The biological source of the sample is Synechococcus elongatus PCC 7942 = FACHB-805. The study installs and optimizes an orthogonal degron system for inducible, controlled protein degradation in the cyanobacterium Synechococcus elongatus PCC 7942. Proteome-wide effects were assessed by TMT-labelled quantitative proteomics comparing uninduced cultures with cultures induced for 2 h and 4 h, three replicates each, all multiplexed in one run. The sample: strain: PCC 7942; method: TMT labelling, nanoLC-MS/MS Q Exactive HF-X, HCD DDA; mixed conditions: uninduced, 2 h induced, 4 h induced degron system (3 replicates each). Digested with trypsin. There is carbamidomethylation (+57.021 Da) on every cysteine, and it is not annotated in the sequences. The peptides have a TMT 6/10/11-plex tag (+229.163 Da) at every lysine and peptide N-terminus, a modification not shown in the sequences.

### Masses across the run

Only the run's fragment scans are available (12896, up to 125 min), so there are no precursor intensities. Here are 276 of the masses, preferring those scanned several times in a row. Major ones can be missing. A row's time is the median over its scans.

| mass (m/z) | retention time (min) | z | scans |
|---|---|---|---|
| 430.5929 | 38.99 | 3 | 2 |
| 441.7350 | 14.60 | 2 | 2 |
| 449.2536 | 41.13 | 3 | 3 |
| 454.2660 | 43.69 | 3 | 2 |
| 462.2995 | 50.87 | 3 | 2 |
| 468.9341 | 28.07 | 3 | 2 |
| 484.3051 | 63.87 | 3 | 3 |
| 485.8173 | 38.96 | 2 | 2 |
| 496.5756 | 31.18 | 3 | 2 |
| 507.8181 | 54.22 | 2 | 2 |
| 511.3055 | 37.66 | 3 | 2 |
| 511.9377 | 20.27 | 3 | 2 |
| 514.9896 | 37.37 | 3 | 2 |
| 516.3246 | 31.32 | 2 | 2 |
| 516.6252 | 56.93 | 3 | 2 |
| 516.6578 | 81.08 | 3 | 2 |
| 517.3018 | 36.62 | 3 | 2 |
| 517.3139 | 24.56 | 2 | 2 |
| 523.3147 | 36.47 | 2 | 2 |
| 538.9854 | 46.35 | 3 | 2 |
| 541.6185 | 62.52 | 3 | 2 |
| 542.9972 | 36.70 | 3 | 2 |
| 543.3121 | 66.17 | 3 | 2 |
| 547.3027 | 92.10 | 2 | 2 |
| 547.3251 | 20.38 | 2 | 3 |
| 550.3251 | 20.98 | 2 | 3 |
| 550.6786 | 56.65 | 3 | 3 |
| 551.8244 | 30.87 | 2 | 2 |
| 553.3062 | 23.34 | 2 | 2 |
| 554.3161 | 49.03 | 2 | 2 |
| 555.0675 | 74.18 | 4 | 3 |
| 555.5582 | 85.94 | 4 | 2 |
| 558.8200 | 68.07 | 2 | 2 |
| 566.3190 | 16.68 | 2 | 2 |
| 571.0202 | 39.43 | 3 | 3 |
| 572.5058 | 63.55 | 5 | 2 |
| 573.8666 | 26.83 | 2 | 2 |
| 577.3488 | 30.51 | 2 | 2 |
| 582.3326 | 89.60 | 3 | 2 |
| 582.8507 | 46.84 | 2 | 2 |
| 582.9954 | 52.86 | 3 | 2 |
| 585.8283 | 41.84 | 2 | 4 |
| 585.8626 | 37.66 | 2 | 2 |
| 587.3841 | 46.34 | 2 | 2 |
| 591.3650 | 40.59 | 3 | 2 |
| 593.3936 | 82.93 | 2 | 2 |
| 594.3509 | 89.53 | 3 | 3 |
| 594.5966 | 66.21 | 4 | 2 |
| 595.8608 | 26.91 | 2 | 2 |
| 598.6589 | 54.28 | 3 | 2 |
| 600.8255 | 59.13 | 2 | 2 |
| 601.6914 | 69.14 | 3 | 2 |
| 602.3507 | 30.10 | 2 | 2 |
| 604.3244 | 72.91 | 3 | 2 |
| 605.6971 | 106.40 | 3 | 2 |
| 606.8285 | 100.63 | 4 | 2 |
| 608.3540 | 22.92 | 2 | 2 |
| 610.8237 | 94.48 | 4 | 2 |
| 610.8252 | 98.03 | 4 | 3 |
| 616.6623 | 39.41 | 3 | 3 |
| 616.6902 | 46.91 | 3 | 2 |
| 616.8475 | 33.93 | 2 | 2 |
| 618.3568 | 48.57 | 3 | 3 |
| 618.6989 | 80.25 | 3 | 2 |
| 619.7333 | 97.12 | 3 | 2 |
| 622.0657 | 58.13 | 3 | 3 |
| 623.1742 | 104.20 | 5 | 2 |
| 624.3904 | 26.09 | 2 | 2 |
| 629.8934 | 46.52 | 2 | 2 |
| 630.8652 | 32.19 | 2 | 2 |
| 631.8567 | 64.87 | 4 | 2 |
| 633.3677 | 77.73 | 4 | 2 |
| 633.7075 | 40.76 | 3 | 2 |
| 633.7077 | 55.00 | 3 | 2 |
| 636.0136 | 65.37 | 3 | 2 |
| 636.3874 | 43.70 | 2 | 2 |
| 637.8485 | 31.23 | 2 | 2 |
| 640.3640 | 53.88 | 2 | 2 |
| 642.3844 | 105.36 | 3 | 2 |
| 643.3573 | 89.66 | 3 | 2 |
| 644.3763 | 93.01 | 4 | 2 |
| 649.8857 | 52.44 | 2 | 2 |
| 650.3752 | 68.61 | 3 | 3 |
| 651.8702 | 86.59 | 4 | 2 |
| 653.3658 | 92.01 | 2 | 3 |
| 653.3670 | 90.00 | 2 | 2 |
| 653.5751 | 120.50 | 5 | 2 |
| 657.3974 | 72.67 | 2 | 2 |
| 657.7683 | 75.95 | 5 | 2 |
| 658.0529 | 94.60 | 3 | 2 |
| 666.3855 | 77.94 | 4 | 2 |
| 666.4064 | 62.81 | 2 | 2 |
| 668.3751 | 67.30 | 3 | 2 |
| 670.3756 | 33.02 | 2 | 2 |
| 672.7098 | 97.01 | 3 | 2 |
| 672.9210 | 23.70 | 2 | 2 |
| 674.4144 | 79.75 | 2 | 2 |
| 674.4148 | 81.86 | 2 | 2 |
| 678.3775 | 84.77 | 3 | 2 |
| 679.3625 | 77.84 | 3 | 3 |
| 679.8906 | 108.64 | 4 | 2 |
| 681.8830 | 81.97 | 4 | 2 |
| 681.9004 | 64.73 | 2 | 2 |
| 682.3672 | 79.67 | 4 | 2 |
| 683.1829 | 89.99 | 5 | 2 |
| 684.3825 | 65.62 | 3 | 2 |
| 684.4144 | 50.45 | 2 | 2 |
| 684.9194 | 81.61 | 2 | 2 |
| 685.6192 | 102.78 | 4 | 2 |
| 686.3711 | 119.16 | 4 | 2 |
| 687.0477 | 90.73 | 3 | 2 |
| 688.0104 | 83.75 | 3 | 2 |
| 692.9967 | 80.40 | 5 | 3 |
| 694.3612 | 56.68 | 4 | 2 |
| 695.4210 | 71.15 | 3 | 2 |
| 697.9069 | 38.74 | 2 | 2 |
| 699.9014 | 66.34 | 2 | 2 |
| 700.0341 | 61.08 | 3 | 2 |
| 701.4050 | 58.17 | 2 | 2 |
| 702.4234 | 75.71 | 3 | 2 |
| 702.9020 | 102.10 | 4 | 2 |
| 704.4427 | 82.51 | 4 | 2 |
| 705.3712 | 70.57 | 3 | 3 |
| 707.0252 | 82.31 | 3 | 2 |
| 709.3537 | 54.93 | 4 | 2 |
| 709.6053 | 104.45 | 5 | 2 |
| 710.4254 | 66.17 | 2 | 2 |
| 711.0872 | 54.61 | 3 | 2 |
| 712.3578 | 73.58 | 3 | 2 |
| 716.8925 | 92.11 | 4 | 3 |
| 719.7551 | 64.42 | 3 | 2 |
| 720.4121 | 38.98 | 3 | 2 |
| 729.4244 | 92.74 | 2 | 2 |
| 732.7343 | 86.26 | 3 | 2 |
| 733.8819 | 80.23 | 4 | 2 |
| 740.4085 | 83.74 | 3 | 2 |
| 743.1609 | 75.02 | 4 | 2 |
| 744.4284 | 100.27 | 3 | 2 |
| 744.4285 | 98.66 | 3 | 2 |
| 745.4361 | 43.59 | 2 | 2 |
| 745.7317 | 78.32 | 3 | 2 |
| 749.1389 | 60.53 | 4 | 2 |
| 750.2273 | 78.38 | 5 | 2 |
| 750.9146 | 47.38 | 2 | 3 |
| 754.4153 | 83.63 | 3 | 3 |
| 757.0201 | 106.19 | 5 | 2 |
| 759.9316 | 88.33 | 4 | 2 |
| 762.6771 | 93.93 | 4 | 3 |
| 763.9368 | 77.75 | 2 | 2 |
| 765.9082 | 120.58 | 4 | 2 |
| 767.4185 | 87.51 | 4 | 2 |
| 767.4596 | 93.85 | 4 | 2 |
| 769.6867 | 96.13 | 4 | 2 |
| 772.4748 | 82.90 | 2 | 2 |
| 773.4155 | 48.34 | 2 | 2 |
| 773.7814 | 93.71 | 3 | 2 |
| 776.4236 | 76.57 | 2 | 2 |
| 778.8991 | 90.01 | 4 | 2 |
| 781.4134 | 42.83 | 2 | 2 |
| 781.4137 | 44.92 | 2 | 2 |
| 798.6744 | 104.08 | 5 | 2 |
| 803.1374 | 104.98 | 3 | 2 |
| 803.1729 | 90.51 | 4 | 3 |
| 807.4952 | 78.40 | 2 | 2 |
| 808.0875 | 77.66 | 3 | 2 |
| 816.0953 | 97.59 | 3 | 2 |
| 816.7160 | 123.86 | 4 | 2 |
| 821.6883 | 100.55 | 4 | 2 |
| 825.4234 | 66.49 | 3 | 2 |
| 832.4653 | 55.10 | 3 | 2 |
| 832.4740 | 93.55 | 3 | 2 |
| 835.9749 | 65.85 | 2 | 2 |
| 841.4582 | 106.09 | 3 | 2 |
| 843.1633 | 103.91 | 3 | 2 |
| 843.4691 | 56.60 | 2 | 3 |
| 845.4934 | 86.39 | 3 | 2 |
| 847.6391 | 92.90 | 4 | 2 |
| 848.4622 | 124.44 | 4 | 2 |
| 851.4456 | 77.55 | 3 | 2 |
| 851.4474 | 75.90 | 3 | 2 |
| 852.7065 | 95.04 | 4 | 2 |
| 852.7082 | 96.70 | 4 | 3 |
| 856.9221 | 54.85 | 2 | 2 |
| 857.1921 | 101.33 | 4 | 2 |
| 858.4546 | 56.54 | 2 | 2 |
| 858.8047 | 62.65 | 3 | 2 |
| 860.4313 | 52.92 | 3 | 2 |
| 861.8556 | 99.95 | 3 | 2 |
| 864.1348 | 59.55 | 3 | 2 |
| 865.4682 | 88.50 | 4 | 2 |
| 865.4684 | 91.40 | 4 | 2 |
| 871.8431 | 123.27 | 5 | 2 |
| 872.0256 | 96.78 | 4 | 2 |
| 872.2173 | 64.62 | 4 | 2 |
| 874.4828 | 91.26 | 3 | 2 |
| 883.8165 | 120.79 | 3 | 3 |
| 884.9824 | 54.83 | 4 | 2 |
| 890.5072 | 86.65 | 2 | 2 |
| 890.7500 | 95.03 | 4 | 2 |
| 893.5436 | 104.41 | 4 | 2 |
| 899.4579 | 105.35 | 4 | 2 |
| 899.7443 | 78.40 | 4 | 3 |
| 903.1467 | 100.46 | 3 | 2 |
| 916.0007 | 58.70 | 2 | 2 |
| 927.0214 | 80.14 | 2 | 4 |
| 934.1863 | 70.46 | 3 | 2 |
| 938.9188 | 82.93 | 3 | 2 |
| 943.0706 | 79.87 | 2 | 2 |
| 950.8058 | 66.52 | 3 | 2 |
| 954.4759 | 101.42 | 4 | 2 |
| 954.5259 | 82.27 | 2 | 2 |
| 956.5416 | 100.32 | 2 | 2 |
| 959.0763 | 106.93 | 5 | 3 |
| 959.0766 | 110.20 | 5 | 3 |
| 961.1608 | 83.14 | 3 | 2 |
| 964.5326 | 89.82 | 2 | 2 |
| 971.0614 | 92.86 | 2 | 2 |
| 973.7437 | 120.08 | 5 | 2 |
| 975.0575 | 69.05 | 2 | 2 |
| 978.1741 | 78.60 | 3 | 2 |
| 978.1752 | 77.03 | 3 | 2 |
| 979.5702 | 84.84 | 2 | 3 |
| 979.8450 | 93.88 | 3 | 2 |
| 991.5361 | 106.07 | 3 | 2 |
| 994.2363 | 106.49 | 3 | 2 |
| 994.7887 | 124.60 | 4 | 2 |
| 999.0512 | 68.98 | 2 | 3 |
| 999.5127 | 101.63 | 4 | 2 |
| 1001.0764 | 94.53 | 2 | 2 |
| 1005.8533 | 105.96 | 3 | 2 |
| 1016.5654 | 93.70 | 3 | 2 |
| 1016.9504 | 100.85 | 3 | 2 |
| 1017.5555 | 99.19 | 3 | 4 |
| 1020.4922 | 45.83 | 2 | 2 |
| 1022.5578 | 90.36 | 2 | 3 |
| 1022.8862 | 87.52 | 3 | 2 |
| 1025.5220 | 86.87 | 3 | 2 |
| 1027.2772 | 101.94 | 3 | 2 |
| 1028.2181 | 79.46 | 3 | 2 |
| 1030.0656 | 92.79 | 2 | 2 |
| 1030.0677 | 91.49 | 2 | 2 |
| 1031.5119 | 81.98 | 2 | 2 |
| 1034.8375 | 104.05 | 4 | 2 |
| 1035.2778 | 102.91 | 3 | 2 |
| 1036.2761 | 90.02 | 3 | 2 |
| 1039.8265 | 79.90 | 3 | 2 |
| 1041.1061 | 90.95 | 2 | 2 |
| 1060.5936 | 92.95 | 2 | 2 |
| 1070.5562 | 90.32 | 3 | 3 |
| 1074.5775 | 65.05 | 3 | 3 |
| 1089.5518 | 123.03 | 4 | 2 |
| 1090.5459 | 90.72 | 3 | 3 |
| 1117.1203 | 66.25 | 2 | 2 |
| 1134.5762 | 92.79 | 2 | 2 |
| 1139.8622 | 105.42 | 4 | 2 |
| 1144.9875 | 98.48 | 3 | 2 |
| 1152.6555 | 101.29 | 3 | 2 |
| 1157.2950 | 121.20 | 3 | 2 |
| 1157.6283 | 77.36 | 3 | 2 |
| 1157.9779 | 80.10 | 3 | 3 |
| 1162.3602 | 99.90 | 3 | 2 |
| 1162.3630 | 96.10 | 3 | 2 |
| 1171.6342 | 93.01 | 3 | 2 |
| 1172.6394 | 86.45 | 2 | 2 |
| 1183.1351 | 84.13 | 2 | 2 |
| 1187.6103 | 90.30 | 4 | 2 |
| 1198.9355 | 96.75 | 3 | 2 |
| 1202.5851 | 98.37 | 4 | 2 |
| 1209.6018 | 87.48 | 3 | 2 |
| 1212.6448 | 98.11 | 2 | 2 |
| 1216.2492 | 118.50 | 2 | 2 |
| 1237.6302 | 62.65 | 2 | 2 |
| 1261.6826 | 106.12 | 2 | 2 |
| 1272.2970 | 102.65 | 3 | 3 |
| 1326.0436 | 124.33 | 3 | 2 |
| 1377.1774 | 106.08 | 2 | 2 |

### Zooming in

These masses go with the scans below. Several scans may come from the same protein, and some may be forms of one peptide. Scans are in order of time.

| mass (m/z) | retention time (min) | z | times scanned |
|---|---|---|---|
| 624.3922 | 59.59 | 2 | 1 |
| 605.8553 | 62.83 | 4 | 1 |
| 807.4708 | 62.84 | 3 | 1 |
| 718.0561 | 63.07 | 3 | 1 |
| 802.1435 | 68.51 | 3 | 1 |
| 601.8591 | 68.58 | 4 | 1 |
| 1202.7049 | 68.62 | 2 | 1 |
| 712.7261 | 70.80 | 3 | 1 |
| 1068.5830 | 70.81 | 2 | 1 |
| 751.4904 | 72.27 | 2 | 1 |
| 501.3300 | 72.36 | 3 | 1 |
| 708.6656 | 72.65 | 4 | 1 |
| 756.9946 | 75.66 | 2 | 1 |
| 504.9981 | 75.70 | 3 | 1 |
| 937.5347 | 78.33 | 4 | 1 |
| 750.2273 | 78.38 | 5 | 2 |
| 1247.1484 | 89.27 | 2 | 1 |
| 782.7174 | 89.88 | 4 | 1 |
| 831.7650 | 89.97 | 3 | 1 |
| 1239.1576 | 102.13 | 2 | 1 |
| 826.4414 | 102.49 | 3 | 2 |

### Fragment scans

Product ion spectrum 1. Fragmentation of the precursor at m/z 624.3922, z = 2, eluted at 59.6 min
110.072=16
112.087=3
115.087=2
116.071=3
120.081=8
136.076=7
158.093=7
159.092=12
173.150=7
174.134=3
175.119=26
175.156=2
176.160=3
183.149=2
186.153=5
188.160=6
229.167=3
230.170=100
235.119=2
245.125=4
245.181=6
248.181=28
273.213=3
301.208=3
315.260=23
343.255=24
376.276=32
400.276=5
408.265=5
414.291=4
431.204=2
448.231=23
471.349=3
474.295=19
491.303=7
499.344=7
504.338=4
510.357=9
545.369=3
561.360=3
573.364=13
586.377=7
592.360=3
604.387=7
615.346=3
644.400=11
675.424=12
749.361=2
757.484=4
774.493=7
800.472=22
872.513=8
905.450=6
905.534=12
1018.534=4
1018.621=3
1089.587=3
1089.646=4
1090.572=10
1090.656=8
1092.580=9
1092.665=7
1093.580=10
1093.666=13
Interpreted peaks: y1 +K (376.28); y2 +D (491.30); y3 +I (604.39); y4 +A (675.42); y5 +V (774.49); y6 +M (905.53); b1 +I (343.26); b2 +M (474.30); b3 +V (573.36); b4 +A (644.40); b5 +I (757.48); b6 +D (872.51); y3-H2O (586.38); a1 (315.26); a3 (545.37); cleaved tag (230.17)
Shortlist:
1. IMVAIDK	0.99
Source protein: UspA domain-containing protein (Synpcc7942_0700, Q31QD7)

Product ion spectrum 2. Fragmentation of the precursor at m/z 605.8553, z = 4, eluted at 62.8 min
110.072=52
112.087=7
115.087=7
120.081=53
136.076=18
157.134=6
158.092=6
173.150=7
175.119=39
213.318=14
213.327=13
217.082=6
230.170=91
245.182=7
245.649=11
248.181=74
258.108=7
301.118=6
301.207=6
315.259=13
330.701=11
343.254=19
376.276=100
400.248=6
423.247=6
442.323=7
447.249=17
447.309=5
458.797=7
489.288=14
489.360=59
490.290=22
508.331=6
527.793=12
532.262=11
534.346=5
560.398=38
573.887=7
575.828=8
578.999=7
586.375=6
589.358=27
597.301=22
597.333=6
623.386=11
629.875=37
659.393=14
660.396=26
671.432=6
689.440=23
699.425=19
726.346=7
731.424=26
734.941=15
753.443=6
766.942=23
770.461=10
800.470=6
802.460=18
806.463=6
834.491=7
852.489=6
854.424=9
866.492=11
Interpreted peaks: y1 +K (376.28); y2 +L (489.36); y2²⁺ (245.18); y3 +A (560.40); y4 +E (689.44); b1 +I (343.25); b2 +M[+15.9949] (490.29); b3 +V (589.36); b4 +A (660.40); b7²⁺ +IDK (623.39); b9²⁺ +SE (731.42); b10²⁺ +A (766.94); b11²⁺ +A (802.46); b12²⁺ +Q (866.49); y4-H2O (671.43); y5-NH3 (800.47); y5-H2O²⁺ (400.25); a1 (315.26); internal-IDK (586.38); cleaved tag (230.17)
Shortlist:
1. IM[+15.9949]VAIDKSEAAQEALK	0.99
Source protein: UspA domain-containing protein (Synpcc7942_0700, Q31QD7)

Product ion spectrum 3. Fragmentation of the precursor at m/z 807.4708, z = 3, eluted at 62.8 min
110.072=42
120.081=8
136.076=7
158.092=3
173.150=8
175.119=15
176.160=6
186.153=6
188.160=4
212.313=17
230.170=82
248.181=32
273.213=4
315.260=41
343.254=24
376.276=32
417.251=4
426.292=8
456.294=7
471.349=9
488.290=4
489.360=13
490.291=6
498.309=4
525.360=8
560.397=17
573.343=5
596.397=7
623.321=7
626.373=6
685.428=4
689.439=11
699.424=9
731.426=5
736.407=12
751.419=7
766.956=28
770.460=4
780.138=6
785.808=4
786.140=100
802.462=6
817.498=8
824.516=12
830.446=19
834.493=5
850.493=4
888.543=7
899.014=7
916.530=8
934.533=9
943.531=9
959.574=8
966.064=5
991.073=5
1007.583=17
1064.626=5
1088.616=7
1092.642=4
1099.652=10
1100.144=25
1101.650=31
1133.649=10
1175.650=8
The same neutral mass as scan 2, in a different charge state and at about the same time. Recurring here: that scan's b1, b2, b9²⁺, b11²⁺, y1, y2, y3 and y4.
Interpreted peaks: y1 +K (376.28); y2 +L (489.36); y3 +A (560.40); y4 +E (689.44); y5 +Q (817.50); y6 +A (888.54); y7 +A (959.57); y8 +E (1088.62); y9 +S (1175.65); y13²⁺ (916.53); y14²⁺ +V (966.06); b1 +I (343.25); b2 +M[+15.9949] (490.29); b9²⁺ (731.43); b11²⁺ +AA (802.46); y2-H2O (471.35); b2-CH4SO (426.29); b3-CH4SO (525.36); b4-CH4SO (596.40); a1 (315.26); precursor-CH4SO³⁺ (786.14); cleaved tag (230.17)
Shortlist:
1. IM[+15.9949]VAIDKSEAAQEALK	0.99
Source protein: UspA domain-containing protein (Synpcc7942_0700, Q31QD7)

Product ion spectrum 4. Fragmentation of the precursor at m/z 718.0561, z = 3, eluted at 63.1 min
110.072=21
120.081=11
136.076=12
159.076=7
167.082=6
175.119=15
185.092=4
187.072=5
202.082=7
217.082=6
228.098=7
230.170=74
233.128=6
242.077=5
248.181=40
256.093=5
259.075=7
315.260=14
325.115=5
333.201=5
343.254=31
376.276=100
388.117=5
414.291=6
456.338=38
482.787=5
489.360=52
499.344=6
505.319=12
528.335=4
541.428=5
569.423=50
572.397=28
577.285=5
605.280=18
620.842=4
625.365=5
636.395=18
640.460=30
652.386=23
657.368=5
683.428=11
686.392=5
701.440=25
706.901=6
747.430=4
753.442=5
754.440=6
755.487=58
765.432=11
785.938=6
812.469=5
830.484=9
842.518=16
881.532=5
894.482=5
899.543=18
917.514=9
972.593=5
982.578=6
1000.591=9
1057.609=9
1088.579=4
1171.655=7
Interpreted peaks: y1 +K (376.28); y2 +L (489.36); y3 +M[+15.9949] (636.40); y4 +E (765.43); y5 +E (894.48); b1 +I (343.25); b2 +L (456.34); b3 +L (569.42); b4 +A (640.46); b5 +D (755.49); b6 +S (842.52); b7 +G (899.54); b8 +T (1000.59); b9 +G (1057.61); b10 +N (1171.66); y3-CH4SO (572.40); y4-CH4SO (701.44); y4-H2O (747.43); y5-CH4SO (830.48); y6-CH4SO (917.51); y8-CH4SO (1088.58); b7-H2O (881.53); b8-H2O (982.58); a1 (315.26); a3 (541.43); a8 (972.59); internal-GT (159.08); internal-AD (187.07); internal-NS (202.08); internal-SE (217.08); cleaved tag (230.17)
Shortlist:
1. ILLADSGTGNSEEM[+15.9949]LK	0.99
Source protein: UspA domain-containing protein (Synpcc7942_0700, Q31QD7)

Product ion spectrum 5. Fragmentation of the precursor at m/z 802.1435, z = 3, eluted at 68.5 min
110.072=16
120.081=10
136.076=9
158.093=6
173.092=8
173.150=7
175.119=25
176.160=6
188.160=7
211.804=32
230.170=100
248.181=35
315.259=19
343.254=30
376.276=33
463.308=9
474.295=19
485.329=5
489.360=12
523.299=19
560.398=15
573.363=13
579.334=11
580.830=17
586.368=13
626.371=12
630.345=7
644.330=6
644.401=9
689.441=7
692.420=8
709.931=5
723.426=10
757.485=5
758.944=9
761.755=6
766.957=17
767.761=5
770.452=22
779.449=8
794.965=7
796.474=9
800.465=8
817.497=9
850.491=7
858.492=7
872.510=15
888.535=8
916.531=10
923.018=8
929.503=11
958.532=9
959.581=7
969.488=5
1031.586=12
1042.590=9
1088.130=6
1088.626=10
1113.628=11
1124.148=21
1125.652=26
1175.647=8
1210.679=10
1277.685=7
Compared with scan 3, the neutral mass is about 15.98 Da lighter. Recurring here: scan 3's y2, y3, y4, y5, y6, y7, y9 and y13²⁺. Shifted by that mass, divided by the ion's charge: that scan's b9²⁺ to 723.43.
Interpreted peaks: y1 +K (376.28); y2 +L (489.36); y3 +A (560.40); y4 +E (689.44); y5 +Q (817.50); y6 +A (888.54); y7 +A (959.58); y9 +SE (1175.65); y10²⁺ +K (766.96); y13²⁺ +AID (916.53); y15²⁺ +MV (1031.59); b1 +I (343.25); b2 +M (474.30); b3 +V (573.36); b4 +A (644.40); b5 +I (757.49); b6 +D (872.51); b9²⁺ +KSE (723.43); b10²⁺ +A (758.94); b12²⁺ +AQ (858.49); b13²⁺ +E (923.02); b14²⁺ +A (958.53); y5-NH3 (800.47); a1 (315.26); precursor-NH3³⁺ (796.47); cleaved tag (230.17)
Shortlist:
1. IMVAIDKSEAAQEALK	0.99
Source protein: UspA domain-containing protein (Synpcc7942_0700, Q31QD7)

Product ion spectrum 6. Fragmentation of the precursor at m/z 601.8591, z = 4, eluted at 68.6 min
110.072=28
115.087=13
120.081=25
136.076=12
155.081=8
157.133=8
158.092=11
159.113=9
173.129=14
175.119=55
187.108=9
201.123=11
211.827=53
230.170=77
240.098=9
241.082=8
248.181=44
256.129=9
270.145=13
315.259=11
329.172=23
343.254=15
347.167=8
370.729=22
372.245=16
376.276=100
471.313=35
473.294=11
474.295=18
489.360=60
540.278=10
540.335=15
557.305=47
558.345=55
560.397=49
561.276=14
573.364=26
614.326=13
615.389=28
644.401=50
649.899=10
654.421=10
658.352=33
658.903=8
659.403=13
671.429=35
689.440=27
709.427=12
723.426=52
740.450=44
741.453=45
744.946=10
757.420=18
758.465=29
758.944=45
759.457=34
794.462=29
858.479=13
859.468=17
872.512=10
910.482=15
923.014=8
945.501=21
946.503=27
The same neutral mass as scan 5, in a different charge state and at about the same time. The peaks in common include scan 5's b6, b9²⁺, b10²⁺, b13²⁺, y1, y2, y3 and y4.
Interpreted peaks: y1 +K (376.28); y2 +L (489.36); y3 +A (560.40); y4 +E (689.44); b1 +I (343.25); b2 +M (474.30); b3 +V (573.36); b4 +A (644.40); b6 +ID (872.51); b7²⁺ +K (615.39); b8²⁺ +S (658.90); b9²⁺ +E (723.43); b10²⁺ +A (758.94); b11²⁺ +A (794.46); b13²⁺ +QE (923.01); y4-H2O (671.43); b8-H2O²⁺ (649.90); a1 (315.26); cleaved tag (230.17)
Shortlist:
1. IMVAIDKSEAAQEALK	0.99
Source protein: UspA domain-containing protein (Synpcc7942_0700, Q31QD7)
Likely also present: AAVSLSVSTVTPLGDR/3 at m/z 601.35, with y1 (175.12); y3 (347.17); b2 (372.25); b3 (471.31); y5 (557.31); b4 (558.35); y6 (658.35); y7 (757.42); b6 (758.47); y9 (945.50)

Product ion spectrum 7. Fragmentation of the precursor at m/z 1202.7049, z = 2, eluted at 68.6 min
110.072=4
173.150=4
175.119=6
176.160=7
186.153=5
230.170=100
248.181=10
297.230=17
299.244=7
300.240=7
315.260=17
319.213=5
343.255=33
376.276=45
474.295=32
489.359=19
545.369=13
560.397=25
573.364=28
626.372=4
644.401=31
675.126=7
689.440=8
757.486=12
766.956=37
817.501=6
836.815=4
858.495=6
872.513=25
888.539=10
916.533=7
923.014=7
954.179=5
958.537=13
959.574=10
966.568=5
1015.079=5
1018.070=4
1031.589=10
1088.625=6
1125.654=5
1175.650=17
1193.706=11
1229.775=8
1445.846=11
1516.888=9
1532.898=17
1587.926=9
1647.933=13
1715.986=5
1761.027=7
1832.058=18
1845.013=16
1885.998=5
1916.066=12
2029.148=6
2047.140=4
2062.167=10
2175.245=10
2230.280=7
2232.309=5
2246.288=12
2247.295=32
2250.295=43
The same neutral mass as scan 6, in a different charge state and at about the same time. Recurring here: scan 6's b3, b4, b6, b13²⁺, y1, y2, y3 and y4.
Interpreted peaks: y1 +K (376.28); y2 +L (489.36); y3 +A (560.40); y4 +E (689.44); y5 +Q (817.50); y6 +A (888.54); y7 +A (959.57); y8 +E (1088.63); y9 +S (1175.65); y10 +K (1532.90); y10²⁺ (766.96); y11 +D (1647.93); y12 +I (1761.03); y13 +A (1832.06); y13²⁺ (916.53); y15 +MV (2062.17); y15²⁺ (1031.59); b1 +I (343.26); b2 +M (474.30); b3 +V (573.36); b4 +A (644.40); b5 +I (757.49); b6 +D (872.51); b7 +K (1229.78); b9 +SE (1445.85); b10 +A (1516.89); b11 +A (1587.93); b12 +Q (1715.99); b12²⁺ (858.50); b13 +E (1845.01); b13²⁺ (923.01); b14 +A (1916.07); b14²⁺ (958.54); b15 +L (2029.15); b15²⁺ (1015.08); a1 (315.26); a3 (545.37); precursor-H2O²⁺ (1193.71); cleaved tag (230.17)
Shortlist:
1. IMVAIDKSEAAQEALK	0.99
Source protein: UspA domain-containing protein (Synpcc7942_0700, Q31QD7)

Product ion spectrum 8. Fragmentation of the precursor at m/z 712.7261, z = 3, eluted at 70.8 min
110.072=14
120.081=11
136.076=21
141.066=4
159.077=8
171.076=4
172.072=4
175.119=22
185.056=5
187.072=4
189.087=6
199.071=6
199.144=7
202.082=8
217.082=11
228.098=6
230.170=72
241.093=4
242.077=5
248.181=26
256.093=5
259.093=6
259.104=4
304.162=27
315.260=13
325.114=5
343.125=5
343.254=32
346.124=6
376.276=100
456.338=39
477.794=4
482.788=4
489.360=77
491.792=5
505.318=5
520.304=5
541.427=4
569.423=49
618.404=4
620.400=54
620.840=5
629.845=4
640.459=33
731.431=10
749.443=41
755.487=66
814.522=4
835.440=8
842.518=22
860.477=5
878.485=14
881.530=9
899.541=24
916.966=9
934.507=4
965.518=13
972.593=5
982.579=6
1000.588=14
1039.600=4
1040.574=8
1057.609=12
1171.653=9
Against scan 4, the neutral mass is about 15.99 Da lighter. Recurring here: that scan's b5, b6, b7, b8, b9, b10, y1 and y2. Moved by the same mass: that scan's y3 to 620.40, y4 to 749.44, y5 to 878.49.
Interpreted peaks: y1 +K (376.28); y2 +L (489.36); y3 +M (620.40); y4 +E (749.44); y5 +E (878.49); y6 +S (965.52); b1 +I (343.25); b2 +L (456.34); b3 +L (569.42); b4 +A (640.46); b5 +D (755.49); b6 +S (842.52); b7 +G (899.54); b8 +T (1000.59); b9 +G (1057.61); b10 +N (1171.65); y4-H2O (731.43); y5-H2O (860.48); b7-H2O (881.53); b8-H2O (982.58); b9-H2O (1039.60); a1 (315.26); a3 (541.43); a6 (814.52); a8 (972.59); internal-GT-H2O (141.07); internal-GT (159.08); internal-GN (172.07); internal-AD (187.07); internal-SE-CO (189.09); internal-SE-H2O (199.07); internal-NS (202.08); internal-SE (217.08); internal-GNS-H2O (241.09); internal-EE (259.09); internal-GNS (259.10); internal-SEE (346.12); cleaved tag (230.17)
Shortlist:
1. ILLADSGTGNSEEMLK	0.99
Source protein: UspA domain-containing protein (Synpcc7942_0700, Q31QD7)

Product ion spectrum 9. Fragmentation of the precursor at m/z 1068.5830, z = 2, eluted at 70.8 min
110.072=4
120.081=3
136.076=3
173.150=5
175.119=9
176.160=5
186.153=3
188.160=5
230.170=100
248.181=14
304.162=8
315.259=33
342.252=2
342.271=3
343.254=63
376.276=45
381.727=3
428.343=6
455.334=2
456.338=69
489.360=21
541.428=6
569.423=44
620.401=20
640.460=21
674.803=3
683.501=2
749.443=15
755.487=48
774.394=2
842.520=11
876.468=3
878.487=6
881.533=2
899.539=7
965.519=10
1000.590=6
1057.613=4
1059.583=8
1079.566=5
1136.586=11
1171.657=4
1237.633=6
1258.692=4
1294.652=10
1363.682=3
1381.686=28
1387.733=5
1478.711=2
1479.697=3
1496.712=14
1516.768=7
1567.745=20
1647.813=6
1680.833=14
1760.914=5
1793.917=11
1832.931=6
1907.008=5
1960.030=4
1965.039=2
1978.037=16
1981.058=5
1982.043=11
Same neutral mass as scan 8, at another charge and at about the same time. Recurring here: scan 8's b9, b10, y1, y2, y3, y4, y5 and y6.
Interpreted peaks: y1 +K (376.28); y2 +L (489.36); y3 +M (620.40); y4 +E (749.44); y5 +E (878.49); y6 +S (965.52); y7 +N (1079.57); y8 +G (1136.59); y9 +T (1237.63); y10 +G (1294.65); y11 +S (1381.69); y12 +D (1496.71); y13 +A (1567.75); y14 +L (1680.83); y15 +L (1793.92); b1 +I (343.25); b2 +L (456.34); b3 +L (569.42); b4 +A (640.46); b5 +D (755.49); b6 +S (842.52); b7 +G (899.54); b8 +T (1000.59); b9 +G (1057.61); b10 +N (1171.66); b11 +S (1258.69); b12 +E (1387.73); b13 +E (1516.77); b14 +M (1647.81); y11-H2O (1363.68); y12-H2O (1478.71); y12-NH3 (1479.70); b7-H2O (881.53); a1 (315.26); a2 (428.34); a3 (541.43); precursor-H2O²⁺ (1059.58); cleaved tag (230.17)
Shortlist:
1. ILLADSGTGNSEEMLK	0.99
Source protein: UspA domain-containing protein (Synpcc7942_0700, Q31QD7)

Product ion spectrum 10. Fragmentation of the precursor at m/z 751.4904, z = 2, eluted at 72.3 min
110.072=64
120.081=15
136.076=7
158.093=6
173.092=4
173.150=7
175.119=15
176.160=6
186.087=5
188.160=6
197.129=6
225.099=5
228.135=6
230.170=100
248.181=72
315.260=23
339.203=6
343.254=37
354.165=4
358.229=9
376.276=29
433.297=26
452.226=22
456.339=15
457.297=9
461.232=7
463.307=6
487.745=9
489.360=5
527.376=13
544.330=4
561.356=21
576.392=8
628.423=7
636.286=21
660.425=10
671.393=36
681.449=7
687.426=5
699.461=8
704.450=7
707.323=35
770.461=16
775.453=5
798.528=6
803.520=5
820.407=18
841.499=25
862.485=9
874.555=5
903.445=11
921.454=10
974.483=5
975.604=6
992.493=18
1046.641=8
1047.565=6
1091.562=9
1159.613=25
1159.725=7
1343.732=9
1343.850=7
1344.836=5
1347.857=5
Interpreted peaks: y1 +K (376.28); y2 +L (489.36); y3 +S (576.39); y4 +Q (704.45); y5 +V (803.52); y6 +A (874.56); y7 +T (975.60); y8 +A (1046.64); y9 +L (1159.73); b1 +L (343.25); b2 +L (456.34); b3 +A (527.38); b4 +T (628.42); b5 +A (699.46); b6 +V (798.53); y4-NH3 (687.43); b5-H2O (681.45); a1 (315.26); cleaved tag (230.17)
Shortlist:
1. LLATAVQSLK	0.99
Source protein: UspA domain-containing protein (Synpcc7942_0700, Q31QD7)

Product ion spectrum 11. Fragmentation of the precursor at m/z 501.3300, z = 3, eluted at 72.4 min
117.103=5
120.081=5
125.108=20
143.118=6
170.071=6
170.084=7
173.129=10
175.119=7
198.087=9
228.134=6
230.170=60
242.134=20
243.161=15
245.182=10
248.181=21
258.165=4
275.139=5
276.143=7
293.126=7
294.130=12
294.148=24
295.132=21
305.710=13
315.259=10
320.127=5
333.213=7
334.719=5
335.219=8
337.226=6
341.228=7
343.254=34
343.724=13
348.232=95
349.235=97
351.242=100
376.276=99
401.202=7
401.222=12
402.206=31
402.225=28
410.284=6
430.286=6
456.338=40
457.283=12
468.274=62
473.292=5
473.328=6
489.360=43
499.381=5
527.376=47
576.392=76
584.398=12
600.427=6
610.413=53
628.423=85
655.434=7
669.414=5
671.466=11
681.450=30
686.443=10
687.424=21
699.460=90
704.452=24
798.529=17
Same neutral mass as scan 10, in a different charge state and at about the same time. Recurring here: that scan's b3, b4, b5, b6, y1, y2, y3 and y4.
Interpreted peaks: y1 +K (376.28); y2 +L (489.36); y2²⁺ (245.18); y3 +S (576.39); y4 +Q (704.45); b1 +L (343.25); b2 +L (456.34); b3 +A (527.38); b4 +T (628.42); b5 +A (699.46); b6 +V (798.53); y4-H2O (686.44); y4-NH3 (687.42); y4-H2O²⁺ (343.72); b4-H2O (610.41); b5-H2O (681.45); a1 (315.26); a3 (499.38); a4 (600.43); a5 (671.47); internal-VQ (228.13); cleaved tag (230.17)
Shortlist:
1. LLATAVQSLK	0.99
Source protein: UspA domain-containing protein (Synpcc7942_0700, Q31QD7)

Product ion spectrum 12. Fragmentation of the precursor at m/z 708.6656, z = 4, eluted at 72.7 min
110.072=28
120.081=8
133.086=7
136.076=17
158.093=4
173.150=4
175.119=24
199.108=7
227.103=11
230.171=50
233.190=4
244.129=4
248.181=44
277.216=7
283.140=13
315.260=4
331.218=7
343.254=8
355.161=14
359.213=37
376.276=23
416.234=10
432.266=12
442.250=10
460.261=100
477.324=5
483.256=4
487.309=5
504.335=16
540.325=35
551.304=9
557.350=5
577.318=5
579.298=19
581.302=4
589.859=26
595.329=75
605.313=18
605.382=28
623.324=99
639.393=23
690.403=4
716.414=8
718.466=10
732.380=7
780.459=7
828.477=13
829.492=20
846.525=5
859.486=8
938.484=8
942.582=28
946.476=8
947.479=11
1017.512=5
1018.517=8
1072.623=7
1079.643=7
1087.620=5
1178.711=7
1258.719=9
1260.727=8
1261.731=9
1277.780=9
Interpreted peaks: y1 +K (376.28); y2 +Q (504.34); y3 +T (605.38); y4 +L (718.47); y5 +Q (846.53); y7 +PE (1072.62); b5 (716.41); b6 +I (829.49); b7 +L (942.58); b8 +H (1079.64); b8²⁺ (540.33); b9 +V (1178.71); b9²⁺ (589.86); b10 +V (1277.78); b10²⁺ (639.39); b13²⁺ +PGQ (780.46); y2-NH3 (487.31); internal-PGQ (283.14); internal-PEQ (355.16); internal-PGQIS (483.26); H immonium (110.07); cleaved tag (230.17)
Shortlist:
1. QASISILHVVPGQISPEQLTQK	0.99
Source protein: UspA domain-containing protein (Synpcc7942_0700, Q31QD7)

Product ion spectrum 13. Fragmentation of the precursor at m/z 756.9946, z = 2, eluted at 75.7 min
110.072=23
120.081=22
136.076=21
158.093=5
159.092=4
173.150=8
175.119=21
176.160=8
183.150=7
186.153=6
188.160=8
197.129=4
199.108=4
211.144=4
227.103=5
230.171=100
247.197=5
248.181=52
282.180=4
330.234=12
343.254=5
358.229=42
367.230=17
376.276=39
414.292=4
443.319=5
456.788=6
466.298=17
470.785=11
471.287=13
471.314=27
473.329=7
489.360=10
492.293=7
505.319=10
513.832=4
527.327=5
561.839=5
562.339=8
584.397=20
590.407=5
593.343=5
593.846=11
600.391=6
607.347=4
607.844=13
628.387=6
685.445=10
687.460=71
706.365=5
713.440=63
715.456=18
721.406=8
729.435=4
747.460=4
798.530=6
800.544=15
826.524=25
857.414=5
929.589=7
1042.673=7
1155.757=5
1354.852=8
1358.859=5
Interpreted peaks: y1 +K (376.28); y2 +L (489.36); y3 +T (590.41); y4 +P (687.46); y5 +I (800.54); y6 +E (929.59); y7 +L (1042.67); y8 +L (1155.76); b1 +Q (358.23); b2 +L (471.31); b3 +L (584.40); b4 +E (713.44); b5 +I (826.52); y6-NH3²⁺ (456.79); a1 (330.23); a2 (443.32); a4 (685.45); a5 (798.53); cleaved tag (230.17)
Shortlist:
1. QLLEIPTLK	0.99
Source protein: UspA domain-containing protein (Synpcc7942_0700, Q31QD7)

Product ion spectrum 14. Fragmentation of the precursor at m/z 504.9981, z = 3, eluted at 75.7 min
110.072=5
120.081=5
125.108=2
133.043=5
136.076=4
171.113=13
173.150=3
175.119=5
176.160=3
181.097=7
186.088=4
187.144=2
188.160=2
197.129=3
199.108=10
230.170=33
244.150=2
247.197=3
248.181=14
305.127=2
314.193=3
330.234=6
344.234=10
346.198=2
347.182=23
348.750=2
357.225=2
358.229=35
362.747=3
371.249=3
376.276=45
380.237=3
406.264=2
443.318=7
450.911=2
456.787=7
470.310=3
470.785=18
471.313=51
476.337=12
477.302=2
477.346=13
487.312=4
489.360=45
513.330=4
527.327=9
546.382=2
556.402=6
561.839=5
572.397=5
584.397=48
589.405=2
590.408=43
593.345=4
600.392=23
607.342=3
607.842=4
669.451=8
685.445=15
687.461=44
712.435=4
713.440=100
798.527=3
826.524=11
Same neutral mass as scan 13, at another charge and at about the same time. Recurring here: scan 13's b2, b3, b4, b5, y1, y2, y3 and y4.
Interpreted peaks: y1 +K (376.28); y2 +L (489.36); y3 +T (590.41); y4 +P (687.46); y4²⁺ (344.23); b1 +Q (358.23); b2 +L (471.31); b3 +L (584.40); b4 +E (713.44); b5 +I (826.52); y3-H2O (572.40); y4-H2O (669.45); y6-NH3²⁺ (456.79); y7-NH3²⁺ (513.33); a1 (330.23); a2 (443.32); a3 (556.40); a4 (685.45); a5 (798.53); internal-PT-CO (171.11); internal-PT-H2O (181.10); internal-PT (199.11); cleaved tag (230.17)
Shortlist:
1. QLLEIPTLK	0.99
Source protein: UspA domain-containing protein (Synpcc7942_0700, Q31QD7)

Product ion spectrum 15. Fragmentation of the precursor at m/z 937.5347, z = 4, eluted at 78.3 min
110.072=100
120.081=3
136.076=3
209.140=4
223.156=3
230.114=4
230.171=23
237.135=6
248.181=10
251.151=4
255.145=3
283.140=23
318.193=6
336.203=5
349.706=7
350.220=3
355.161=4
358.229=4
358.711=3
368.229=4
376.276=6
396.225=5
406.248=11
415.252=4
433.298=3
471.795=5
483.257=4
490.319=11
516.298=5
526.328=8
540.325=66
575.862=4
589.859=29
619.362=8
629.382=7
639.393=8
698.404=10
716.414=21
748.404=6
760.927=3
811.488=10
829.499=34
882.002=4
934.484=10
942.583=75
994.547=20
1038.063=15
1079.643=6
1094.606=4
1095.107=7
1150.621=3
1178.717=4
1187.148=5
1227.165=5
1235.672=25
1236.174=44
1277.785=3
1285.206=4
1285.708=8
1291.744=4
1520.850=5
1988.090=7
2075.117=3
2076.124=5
Relative to scan 12, the neutral mass is about 915.48 Da heavier. Recurring here: scan 12's b7, b8, b8²⁺, b9, b9²⁺, b10, b10²⁺ and y1. Moved by the same mass: scan 12's y3 to 1520.85 (y9 here), y7 to 1988.09 (y13 here).
Interpreted peaks: y1 +K (376.28); y2 +G (433.30); y3 +G (490.32); y4 +E (619.36); y5 +E (748.40); y6 +W (934.48); y7 +K (1291.74); y9 +TQ (1520.85); y9²⁺ (760.93); y13 (1988.09); y13²⁺ (994.55); y14 +S (2075.12); y14²⁺ (1038.06); y15²⁺ +I (1094.61); y17²⁺ +GQ (1187.15); y18²⁺ +P (1235.67); y19²⁺ +V (1285.21); b1 +Q (358.23); b3 +AS (516.30); b4 +I (629.38); b5 +S (716.41); b6 +I (829.50); b7 +L (942.58); b8 +H (1079.64); b8²⁺ (540.33); b9 +V (1178.72); b9²⁺ (589.86); b10 +V (1277.79); b10²⁺ (639.39); y18-NH3²⁺ (1227.17); b5-H2O (698.40); b6-H2O (811.49); internal-HV-CO (209.14); internal-LH-CO (223.16); internal-TQ (230.11); internal-HV (237.14); internal-LH (251.15); internal-PGQ (283.14); internal-HVV (336.20); internal-LHV (350.22); internal-PEQ (355.16); internal-PGQI (396.23); internal-PGQIS (483.26); H immonium (110.07); cleaved tag (230.17); y15²⁺ isotope (1095.11); y18²⁺ isotope (1236.17); y19²⁺ isotope (1285.71); y14 isotope (2076.12)
Shortlist:
1. QASISILHVVPGQISPEQLTQKWEEGGK	0.99
Source protein: UspA domain-containing protein (Synpcc7942_0700, Q31QD7)

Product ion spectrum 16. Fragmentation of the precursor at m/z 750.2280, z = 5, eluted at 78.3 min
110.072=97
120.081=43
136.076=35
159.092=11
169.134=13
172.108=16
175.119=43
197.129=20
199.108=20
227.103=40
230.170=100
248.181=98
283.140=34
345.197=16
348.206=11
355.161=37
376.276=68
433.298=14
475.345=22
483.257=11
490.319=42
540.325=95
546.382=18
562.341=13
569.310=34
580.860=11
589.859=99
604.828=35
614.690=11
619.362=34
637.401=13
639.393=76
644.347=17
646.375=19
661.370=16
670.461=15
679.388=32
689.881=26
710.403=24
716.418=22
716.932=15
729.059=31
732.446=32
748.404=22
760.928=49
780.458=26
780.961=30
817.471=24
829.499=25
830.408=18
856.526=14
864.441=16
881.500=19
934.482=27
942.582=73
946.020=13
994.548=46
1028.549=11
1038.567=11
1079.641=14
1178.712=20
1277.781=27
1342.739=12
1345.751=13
Same neutral mass as scan 15, in a different charge state and at about the same time. The peaks in common include scan 15's y1, y2, y3, y4, y5, y6, y9²⁺ and y13²⁺.
Interpreted peaks: y1 +K (376.28); y2 +G (433.30); y3 +G (490.32); y4 +E (619.36); y5 +E (748.40); y6 +W (934.48); y7²⁺ +K (646.38); y8²⁺ +Q (710.40); y9²⁺ +T (760.93); y10²⁺ +L (817.47); y11²⁺ +Q (881.50); y12²⁺ +E (946.02); y13²⁺ +P (994.55); b5 (716.42); b6 +I (829.50); b7 +L (942.58); b8 +H (1079.64); b8²⁺ (540.33); b9 +V (1178.71); b9²⁺ (589.86); b10 +V (1277.78); b10²⁺ (639.39); b13²⁺ +PGQ (780.46); b9-H2O²⁺ (580.86); internal-VP-CO (169.13); internal-VP (197.13); internal-PE-CO (199.11); internal-PE (227.10); internal-PGQ (283.14); internal-PEQ (355.16); internal-PGQIS (483.26); H immonium (110.07); W immonium (159.09); cleaved tag (230.17); b13²⁺ isotope (780.96)
Shortlist:
1. QASISILHVVPGQISPEQLTQKWEEGGK	0.98
Source protein: UspA domain-containing protein (Synpcc7942_0700, Q31QD7)

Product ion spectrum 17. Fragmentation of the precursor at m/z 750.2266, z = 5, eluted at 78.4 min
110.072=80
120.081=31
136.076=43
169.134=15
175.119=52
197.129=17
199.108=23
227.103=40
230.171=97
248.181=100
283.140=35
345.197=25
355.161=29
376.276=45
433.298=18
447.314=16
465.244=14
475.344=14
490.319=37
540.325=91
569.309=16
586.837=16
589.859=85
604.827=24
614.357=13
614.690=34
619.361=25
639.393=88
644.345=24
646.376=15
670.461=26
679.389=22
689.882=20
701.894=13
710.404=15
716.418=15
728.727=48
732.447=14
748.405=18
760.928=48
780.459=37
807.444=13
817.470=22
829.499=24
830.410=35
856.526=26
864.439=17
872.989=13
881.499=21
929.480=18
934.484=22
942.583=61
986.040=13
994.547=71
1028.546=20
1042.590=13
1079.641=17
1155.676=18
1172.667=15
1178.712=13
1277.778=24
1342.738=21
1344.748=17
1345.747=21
The same precursor as scan 16 and at about the same time. Shared peaks include that scan's y5, y6, y7²⁺, y8²⁺, y9²⁺, y10²⁺, y11²⁺ and y13²⁺.
Interpreted peaks: y1 +K (376.28); y2 +G (433.30); y3 +G (490.32); y4 +E (619.36); y5 +E (748.41); y6 +W (934.48); y7²⁺ +K (646.38); y8²⁺ +Q (710.40); y9²⁺ +T (760.93); y10²⁺ +L (817.47); y11²⁺ +Q (881.50); y13²⁺ +PE (994.55); b5 (716.42); b6 +I (829.50); b7 +L (942.58); b8 +H (1079.64); b8²⁺ (540.33); b9 +V (1178.71); b9²⁺ (589.86); b10 +V (1277.78); b10²⁺ (639.39); b13²⁺ +PGQ (780.46); y8-NH3²⁺ (701.89); y11-NH3²⁺ (872.99); y13-NH3²⁺ (986.04); internal-VP-CO (169.13); internal-VP (197.13); internal-PE-CO (199.11); internal-PE (227.10); internal-PGQ (283.14); internal-PEQ (355.16); H immonium (110.07); cleaved tag (230.17)
Shortlist:
1. QASISILHVVPGQISPEQLTQKWEEGGK	0.98
Source protein: UspA domain-containing protein (Synpcc7942_0700, Q31QD7)

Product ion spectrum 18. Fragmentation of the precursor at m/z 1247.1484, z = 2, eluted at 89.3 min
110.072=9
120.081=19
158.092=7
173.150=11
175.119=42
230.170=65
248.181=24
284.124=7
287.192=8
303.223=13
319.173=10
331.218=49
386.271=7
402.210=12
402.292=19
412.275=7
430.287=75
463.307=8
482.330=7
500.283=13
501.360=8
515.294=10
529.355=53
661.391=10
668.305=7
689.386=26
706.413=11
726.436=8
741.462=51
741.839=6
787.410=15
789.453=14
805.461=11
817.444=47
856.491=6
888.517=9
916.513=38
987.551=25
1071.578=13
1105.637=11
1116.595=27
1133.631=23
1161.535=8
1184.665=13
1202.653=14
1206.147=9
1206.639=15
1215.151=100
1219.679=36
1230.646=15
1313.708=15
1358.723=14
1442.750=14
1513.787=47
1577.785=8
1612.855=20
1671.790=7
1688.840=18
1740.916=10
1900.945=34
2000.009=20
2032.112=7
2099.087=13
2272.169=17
Interpreted peaks: y1 +R (175.12); y3 +GS (319.17); y7 (805.46); y14 (1577.79); b1 +T (331.22); b2 +V (430.29); b3 +V (529.36); b4 +C (689.39); b5 +Q (817.44); b6 +V (916.51); b7 +A (987.55); b8 +E (1116.60); b10 +EI (1358.72); b13 +NTD (1688.84); y1-NH3 (158.09); y4-CH4SO (402.21); y5-CH4SO (515.29); y7-CH4SO (741.46); y8-CH4SO (856.49); y10-CH4SO (1071.58); y11-CH4SO (1184.67); y11-H2O (1230.65); y12-CH4SO (1313.71); y13-CH4SO (1442.75); y14-CH4SO (1513.79); y15-CH4SO (1612.86); y16-CH4SO (1740.92); y17-CH4SO (1900.95); y18-CH4SO (2000.01); y19-CH4SO (2099.09); b2-H2O (412.28); a1 (303.22); a2 (402.29); a3 (501.36); a4 (661.39); a5 (789.45); a6 (888.52); precursor-CH4SO²⁺ (1215.15); cleaved tag (230.17)
Shortlist:
1. TVVCQVAEEINTDLIIM[+15.9949]GSR	0.99
Source protein: UspA domain-containing protein (Synpcc7942_0700, Q31QD7)

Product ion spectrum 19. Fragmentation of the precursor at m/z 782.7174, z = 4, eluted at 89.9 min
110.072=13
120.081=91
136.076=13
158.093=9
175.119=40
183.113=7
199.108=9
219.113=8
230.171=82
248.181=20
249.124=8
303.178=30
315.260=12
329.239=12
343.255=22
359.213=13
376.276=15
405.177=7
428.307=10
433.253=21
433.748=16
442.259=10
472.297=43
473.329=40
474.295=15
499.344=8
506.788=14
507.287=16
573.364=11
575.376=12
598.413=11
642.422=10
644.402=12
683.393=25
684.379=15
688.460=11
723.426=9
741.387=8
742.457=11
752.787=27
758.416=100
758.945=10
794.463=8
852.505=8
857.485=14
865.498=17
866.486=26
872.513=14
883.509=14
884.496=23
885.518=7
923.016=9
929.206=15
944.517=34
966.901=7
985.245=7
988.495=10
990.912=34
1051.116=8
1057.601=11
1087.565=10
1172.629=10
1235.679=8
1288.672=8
Relative to scan 5, this peptide measures about 723.43 Da heavier. Recurring here: scan 5's b1, b2, b3, b4, b6, b9²⁺, b10²⁺ and b13²⁺.
Interpreted peaks: y1 +R (175.12); y7 (742.46); y10²⁺ +ALK (642.42); y17³⁺ (752.79); y20³⁺ +AID (852.51); y21³⁺ +V (885.52); y22³⁺ +M (929.21); b1 +I (343.26); b2 +M (474.30); b3 +V (573.36); b4 +A (644.40); b6 +ID (872.51); b9²⁺ +KSE (723.43); b10²⁺ +A (758.95); b11²⁺ +A (794.46); b13²⁺ +QE (923.02); b22³⁺ (985.25); y1-NH3 (158.09); a1 (315.26); cleaved tag (230.17)
Shortlist:
1. IMVAIDKSEAAQEALKQAIALAR	0.99
Source protein: UspA domain-containing protein (Synpcc7942_0700, Q31QD7)
Likely also present: EIPNVTFAADLSVPTINTGR/3 at m/z 782.09, with b2 (472.30); b4 (683.39); y7 (758.42); y8 (857.49); b6 (883.51); y9 (944.52); y10 (1057.60); y11 (1172.63)

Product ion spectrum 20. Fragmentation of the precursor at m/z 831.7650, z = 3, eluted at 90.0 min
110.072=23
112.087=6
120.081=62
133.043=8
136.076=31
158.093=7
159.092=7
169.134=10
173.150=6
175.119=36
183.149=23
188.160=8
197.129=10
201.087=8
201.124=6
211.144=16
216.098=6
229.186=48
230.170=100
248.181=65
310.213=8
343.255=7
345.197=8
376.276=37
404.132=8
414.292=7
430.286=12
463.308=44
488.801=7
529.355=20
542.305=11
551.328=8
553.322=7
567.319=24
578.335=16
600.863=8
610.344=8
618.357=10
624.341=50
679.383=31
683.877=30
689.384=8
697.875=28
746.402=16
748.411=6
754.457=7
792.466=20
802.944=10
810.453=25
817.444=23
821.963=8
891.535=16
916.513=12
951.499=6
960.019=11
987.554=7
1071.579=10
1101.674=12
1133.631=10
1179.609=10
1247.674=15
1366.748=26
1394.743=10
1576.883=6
Same neutral mass as scan 18, at another charge. The peaks in common include scan 18's b2, b3, b4, b5, b6, b7 and y1.
Interpreted peaks: y1 +R (175.12); b2 +TV (430.29); b3 +V (529.36); b4 +C (689.38); b5 +Q (817.44); b6 +V (916.51); b7 +A (987.55); y1-NH3 (158.09); y10-CH4SO (1071.58); R-NH3 immonium (112.09); C(cam) immonium (133.04); cleaved tag (230.17)
Shortlist:
1. TVVCQVAEEINTDLIIM[+15.9949]GSR	0.90
Source protein: UspA domain-containing protein (Synpcc7942_0700, Q31QD7)
Likely also present: RLPNFFENFPIVLTDSK/3 at m/z 832.47, with y1 (376.28); y2 (463.31); y3 (578.34); y4 (679.38); y5 (792.47); y6 (891.54); y8 (1101.67); b7 (1133.63); b8 (1247.67); b9 (1394.74)

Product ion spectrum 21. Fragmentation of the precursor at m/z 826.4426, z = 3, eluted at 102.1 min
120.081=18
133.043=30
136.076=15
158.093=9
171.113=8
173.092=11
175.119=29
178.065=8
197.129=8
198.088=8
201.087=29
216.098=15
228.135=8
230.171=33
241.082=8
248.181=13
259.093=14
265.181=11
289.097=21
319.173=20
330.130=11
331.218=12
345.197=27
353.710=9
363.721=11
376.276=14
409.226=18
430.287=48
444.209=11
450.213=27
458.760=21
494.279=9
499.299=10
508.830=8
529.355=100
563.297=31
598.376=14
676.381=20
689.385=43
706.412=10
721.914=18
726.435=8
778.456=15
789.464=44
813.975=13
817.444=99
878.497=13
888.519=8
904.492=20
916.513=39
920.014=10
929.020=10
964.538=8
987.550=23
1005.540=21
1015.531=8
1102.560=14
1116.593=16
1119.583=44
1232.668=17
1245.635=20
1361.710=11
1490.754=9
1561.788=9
Relative to scan 20, this peptide measures about 15.97 Da lighter. Recurring here: that scan's b2, b3, b4, b5, b6, b7 and y1.
Interpreted peaks: y1 +R (175.12); y3 +GS (319.17); y4 +M (450.21); y5 +I (563.30); y6 +I (676.38); y7 +L (789.46); y8 +D (904.49); y9 +T (1005.54); y10 +N (1119.58); y11 +I (1232.67); y12 +E (1361.71); y13 +E (1490.75); y14 +A (1561.79); b1 +T (331.22); b2 +V (430.29); b3 +V (529.36); b4 +C (689.39); b5 +Q (817.44); b6 +V (916.51); b7 +A (987.55); b8 +E (1116.59); b9 +E (1245.64); y1-NH3 (158.09); y10-NH3 (1102.56); a6 (888.52); internal-VA (171.11); internal-AE-CO (173.09); internal-NT-H2O (198.09); internal-AE (201.09); internal-NT (216.10); internal-QV (228.14); internal-EE-H2O (241.08); internal-EE (259.09); internal-CQ (289.10); internal-AEE (330.13); internal-INTD (444.21); C(cam) immonium (133.04); cleaved tag (230.17)
Shortlist:
1. TVVCQVAEEINTDLIIMGSR	0.99
Source protein: UspA domain-containing protein (Synpcc7942_0700, Q31QD7)

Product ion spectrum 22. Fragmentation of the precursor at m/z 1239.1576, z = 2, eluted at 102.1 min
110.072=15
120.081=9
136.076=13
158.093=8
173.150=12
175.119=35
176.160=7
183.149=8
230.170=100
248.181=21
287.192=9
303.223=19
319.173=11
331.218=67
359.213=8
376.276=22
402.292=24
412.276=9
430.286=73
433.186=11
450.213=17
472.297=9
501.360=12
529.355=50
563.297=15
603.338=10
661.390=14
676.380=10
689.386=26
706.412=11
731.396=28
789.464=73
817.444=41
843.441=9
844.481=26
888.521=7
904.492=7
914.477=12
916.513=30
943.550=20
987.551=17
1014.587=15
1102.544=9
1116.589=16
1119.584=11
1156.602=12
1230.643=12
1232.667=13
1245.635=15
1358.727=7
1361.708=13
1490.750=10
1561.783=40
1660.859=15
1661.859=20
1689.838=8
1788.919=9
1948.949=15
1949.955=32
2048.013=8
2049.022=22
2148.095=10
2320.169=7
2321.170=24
Same neutral mass as scan 21, at another charge and at about the same time. Recurring here: that scan's y6, y7, y8, y10, y11, y12, y13 and y14.
Interpreted peaks: y1 +R (175.12); y3 +GS (319.17); y4 +M (450.21); y5 +I (563.30); y6 +I (676.38); y7 +L (789.46); y8 +D (904.49); y10 +NT (1119.58); y11 +I (1232.67); y12 +E (1361.71); y13 +E (1490.75); y14 +A (1561.78); y15 +V (1660.86); y16 +Q (1788.92); y17 +C (1948.95); y18 +V (2048.01); b1 +T (331.22); b2 +V (430.29); b3 +V (529.36); b4 +C (689.39); b5 +Q (817.44); b6 +V (916.51); b7 +A (987.55); b8 +E (1116.59); b9 +E (1245.64); b10 +I (1358.73); y1-NH3 (158.09); y4-NH3 (433.19); b2-H2O (412.28); a1 (303.22); a2 (402.29); a3 (501.36); a4 (661.39); a6 (888.52); precursor-NH3²⁺ (1230.64); cleaved tag (230.17); y15 isotope (1661.86); y17 isotope (1949.96)
Shortlist:
1. TVVCQVAEEINTDLIIMGSR	0.99
Source protein: UspA domain-containing protein (Synpcc7942_0700, Q31QD7)

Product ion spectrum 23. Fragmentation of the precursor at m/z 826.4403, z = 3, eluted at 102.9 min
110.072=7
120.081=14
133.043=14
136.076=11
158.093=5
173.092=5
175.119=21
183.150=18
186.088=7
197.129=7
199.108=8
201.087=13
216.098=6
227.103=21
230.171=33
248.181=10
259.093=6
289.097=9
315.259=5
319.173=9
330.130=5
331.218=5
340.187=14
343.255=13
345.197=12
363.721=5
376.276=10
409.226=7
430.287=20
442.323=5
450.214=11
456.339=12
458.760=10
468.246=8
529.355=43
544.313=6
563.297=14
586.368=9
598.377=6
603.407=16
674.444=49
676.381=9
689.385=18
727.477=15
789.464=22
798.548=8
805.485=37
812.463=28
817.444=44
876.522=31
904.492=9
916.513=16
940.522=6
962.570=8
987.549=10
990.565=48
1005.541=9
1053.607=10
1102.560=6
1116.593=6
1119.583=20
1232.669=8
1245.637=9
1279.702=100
The same neutral mass as scan 22, at another charge. Recurring here: that scan's y3, y4, y5, y6, y7, y8, y10 and y11.
Interpreted peaks: y1 +R (175.12); y3 +GS (319.17); y4 +M (450.21); y5 +I (563.30); y6 +I (676.38); y7 +L (789.46); y8 +D (904.49); y9 +T (1005.54); y10 +N (1119.58); y11 +I (1232.67); b1 +T (331.22); b2 +V (430.29); b3 +V (529.36); b4 +C (689.39); b5 +Q (817.44); b6 +V (916.51); b7 +A (987.55); b8 +E (1116.59); b9 +E (1245.64); y1-NH3 (158.09); y10-NH3 (1102.56); internal-AEE (330.13); C(cam) immonium (133.04); cleaved tag (230.17)
Shortlist:
1. TVVCQVAEEINTDLIIMGSR	0.99
Source protein: UspA domain-containing protein (Synpcc7942_0700, Q31QD7)

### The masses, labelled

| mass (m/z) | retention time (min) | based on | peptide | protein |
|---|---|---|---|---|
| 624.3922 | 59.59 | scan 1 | IMVAIDK | UspA domain-containing protein (Q31QD7) |
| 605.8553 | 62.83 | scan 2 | IM[+15.9949]VAIDKSEAAQEALK | UspA domain-containing protein (Q31QD7) |
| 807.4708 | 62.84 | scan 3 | IM[+15.9949]VAIDKSEAAQEALK | UspA domain-containing protein (Q31QD7) |
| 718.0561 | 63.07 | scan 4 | ILLADSGTGNSEEM[+15.9949]LK | UspA domain-containing protein (Q31QD7) |
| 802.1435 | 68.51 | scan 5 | IMVAIDKSEAAQEALK | UspA domain-containing protein (Q31QD7) |
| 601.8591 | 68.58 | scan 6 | IMVAIDKSEAAQEALK | UspA domain-containing protein (Q31QD7) |
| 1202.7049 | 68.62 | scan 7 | IMVAIDKSEAAQEALK | UspA domain-containing protein (Q31QD7) |
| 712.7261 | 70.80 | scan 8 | ILLADSGTGNSEEMLK | UspA domain-containing protein (Q31QD7) |
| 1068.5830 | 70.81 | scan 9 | ILLADSGTGNSEEMLK | UspA domain-containing protein (Q31QD7) |
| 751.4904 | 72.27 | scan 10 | LLATAVQSLK | UspA domain-containing protein (Q31QD7) |
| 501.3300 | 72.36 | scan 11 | LLATAVQSLK | UspA domain-containing protein (Q31QD7) |
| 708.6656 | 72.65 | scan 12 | QASISILHVVPGQISPEQLTQK | UspA domain-containing protein (Q31QD7) |
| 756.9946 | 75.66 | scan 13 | QLLEIPTLK | UspA domain-containing protein (Q31QD7) |
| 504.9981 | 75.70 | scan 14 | QLLEIPTLK | UspA domain-containing protein (Q31QD7) |
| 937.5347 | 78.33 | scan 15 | QASISILHVVPGQISPEQLTQKWEEGGK | UspA domain-containing protein (Q31QD7) |
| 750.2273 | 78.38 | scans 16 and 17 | QASISILHVVPGQISPEQLTQKWEEGGK | UspA domain-containing protein (Q31QD7) |
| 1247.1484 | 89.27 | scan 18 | TVVCQVAEEINTDLIIM[+15.9949]GSR | UspA domain-containing protein (Q31QD7) |
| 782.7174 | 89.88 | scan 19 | IMVAIDKSEAAQEALKQAIALAR | UspA domain-containing protein (Q31QD7) |
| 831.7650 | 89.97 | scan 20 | TVVCQVAEEINTDLIIM[+15.9949]GSR | UspA domain-containing protein (Q31QD7) |
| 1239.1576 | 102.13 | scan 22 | TVVCQVAEEINTDLIIMGSR | UspA domain-containing protein (Q31QD7) |
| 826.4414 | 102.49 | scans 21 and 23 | TVVCQVAEEINTDLIIMGSR | UspA domain-containing protein (Q31QD7) |

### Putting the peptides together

- Scans 1, 2, 3, 4, 5, 6, 7, 8, 9, 10, 11, 12, 13, 14, 15, 16, 17, 18, 19, 20, 21, 22 and 23: 9 peptides of UspA domain-containing protein (Synpcc7942_0700, Q31QD7). These scans cover residues 34-96, 113-132 and 172-194 of its 306 residues.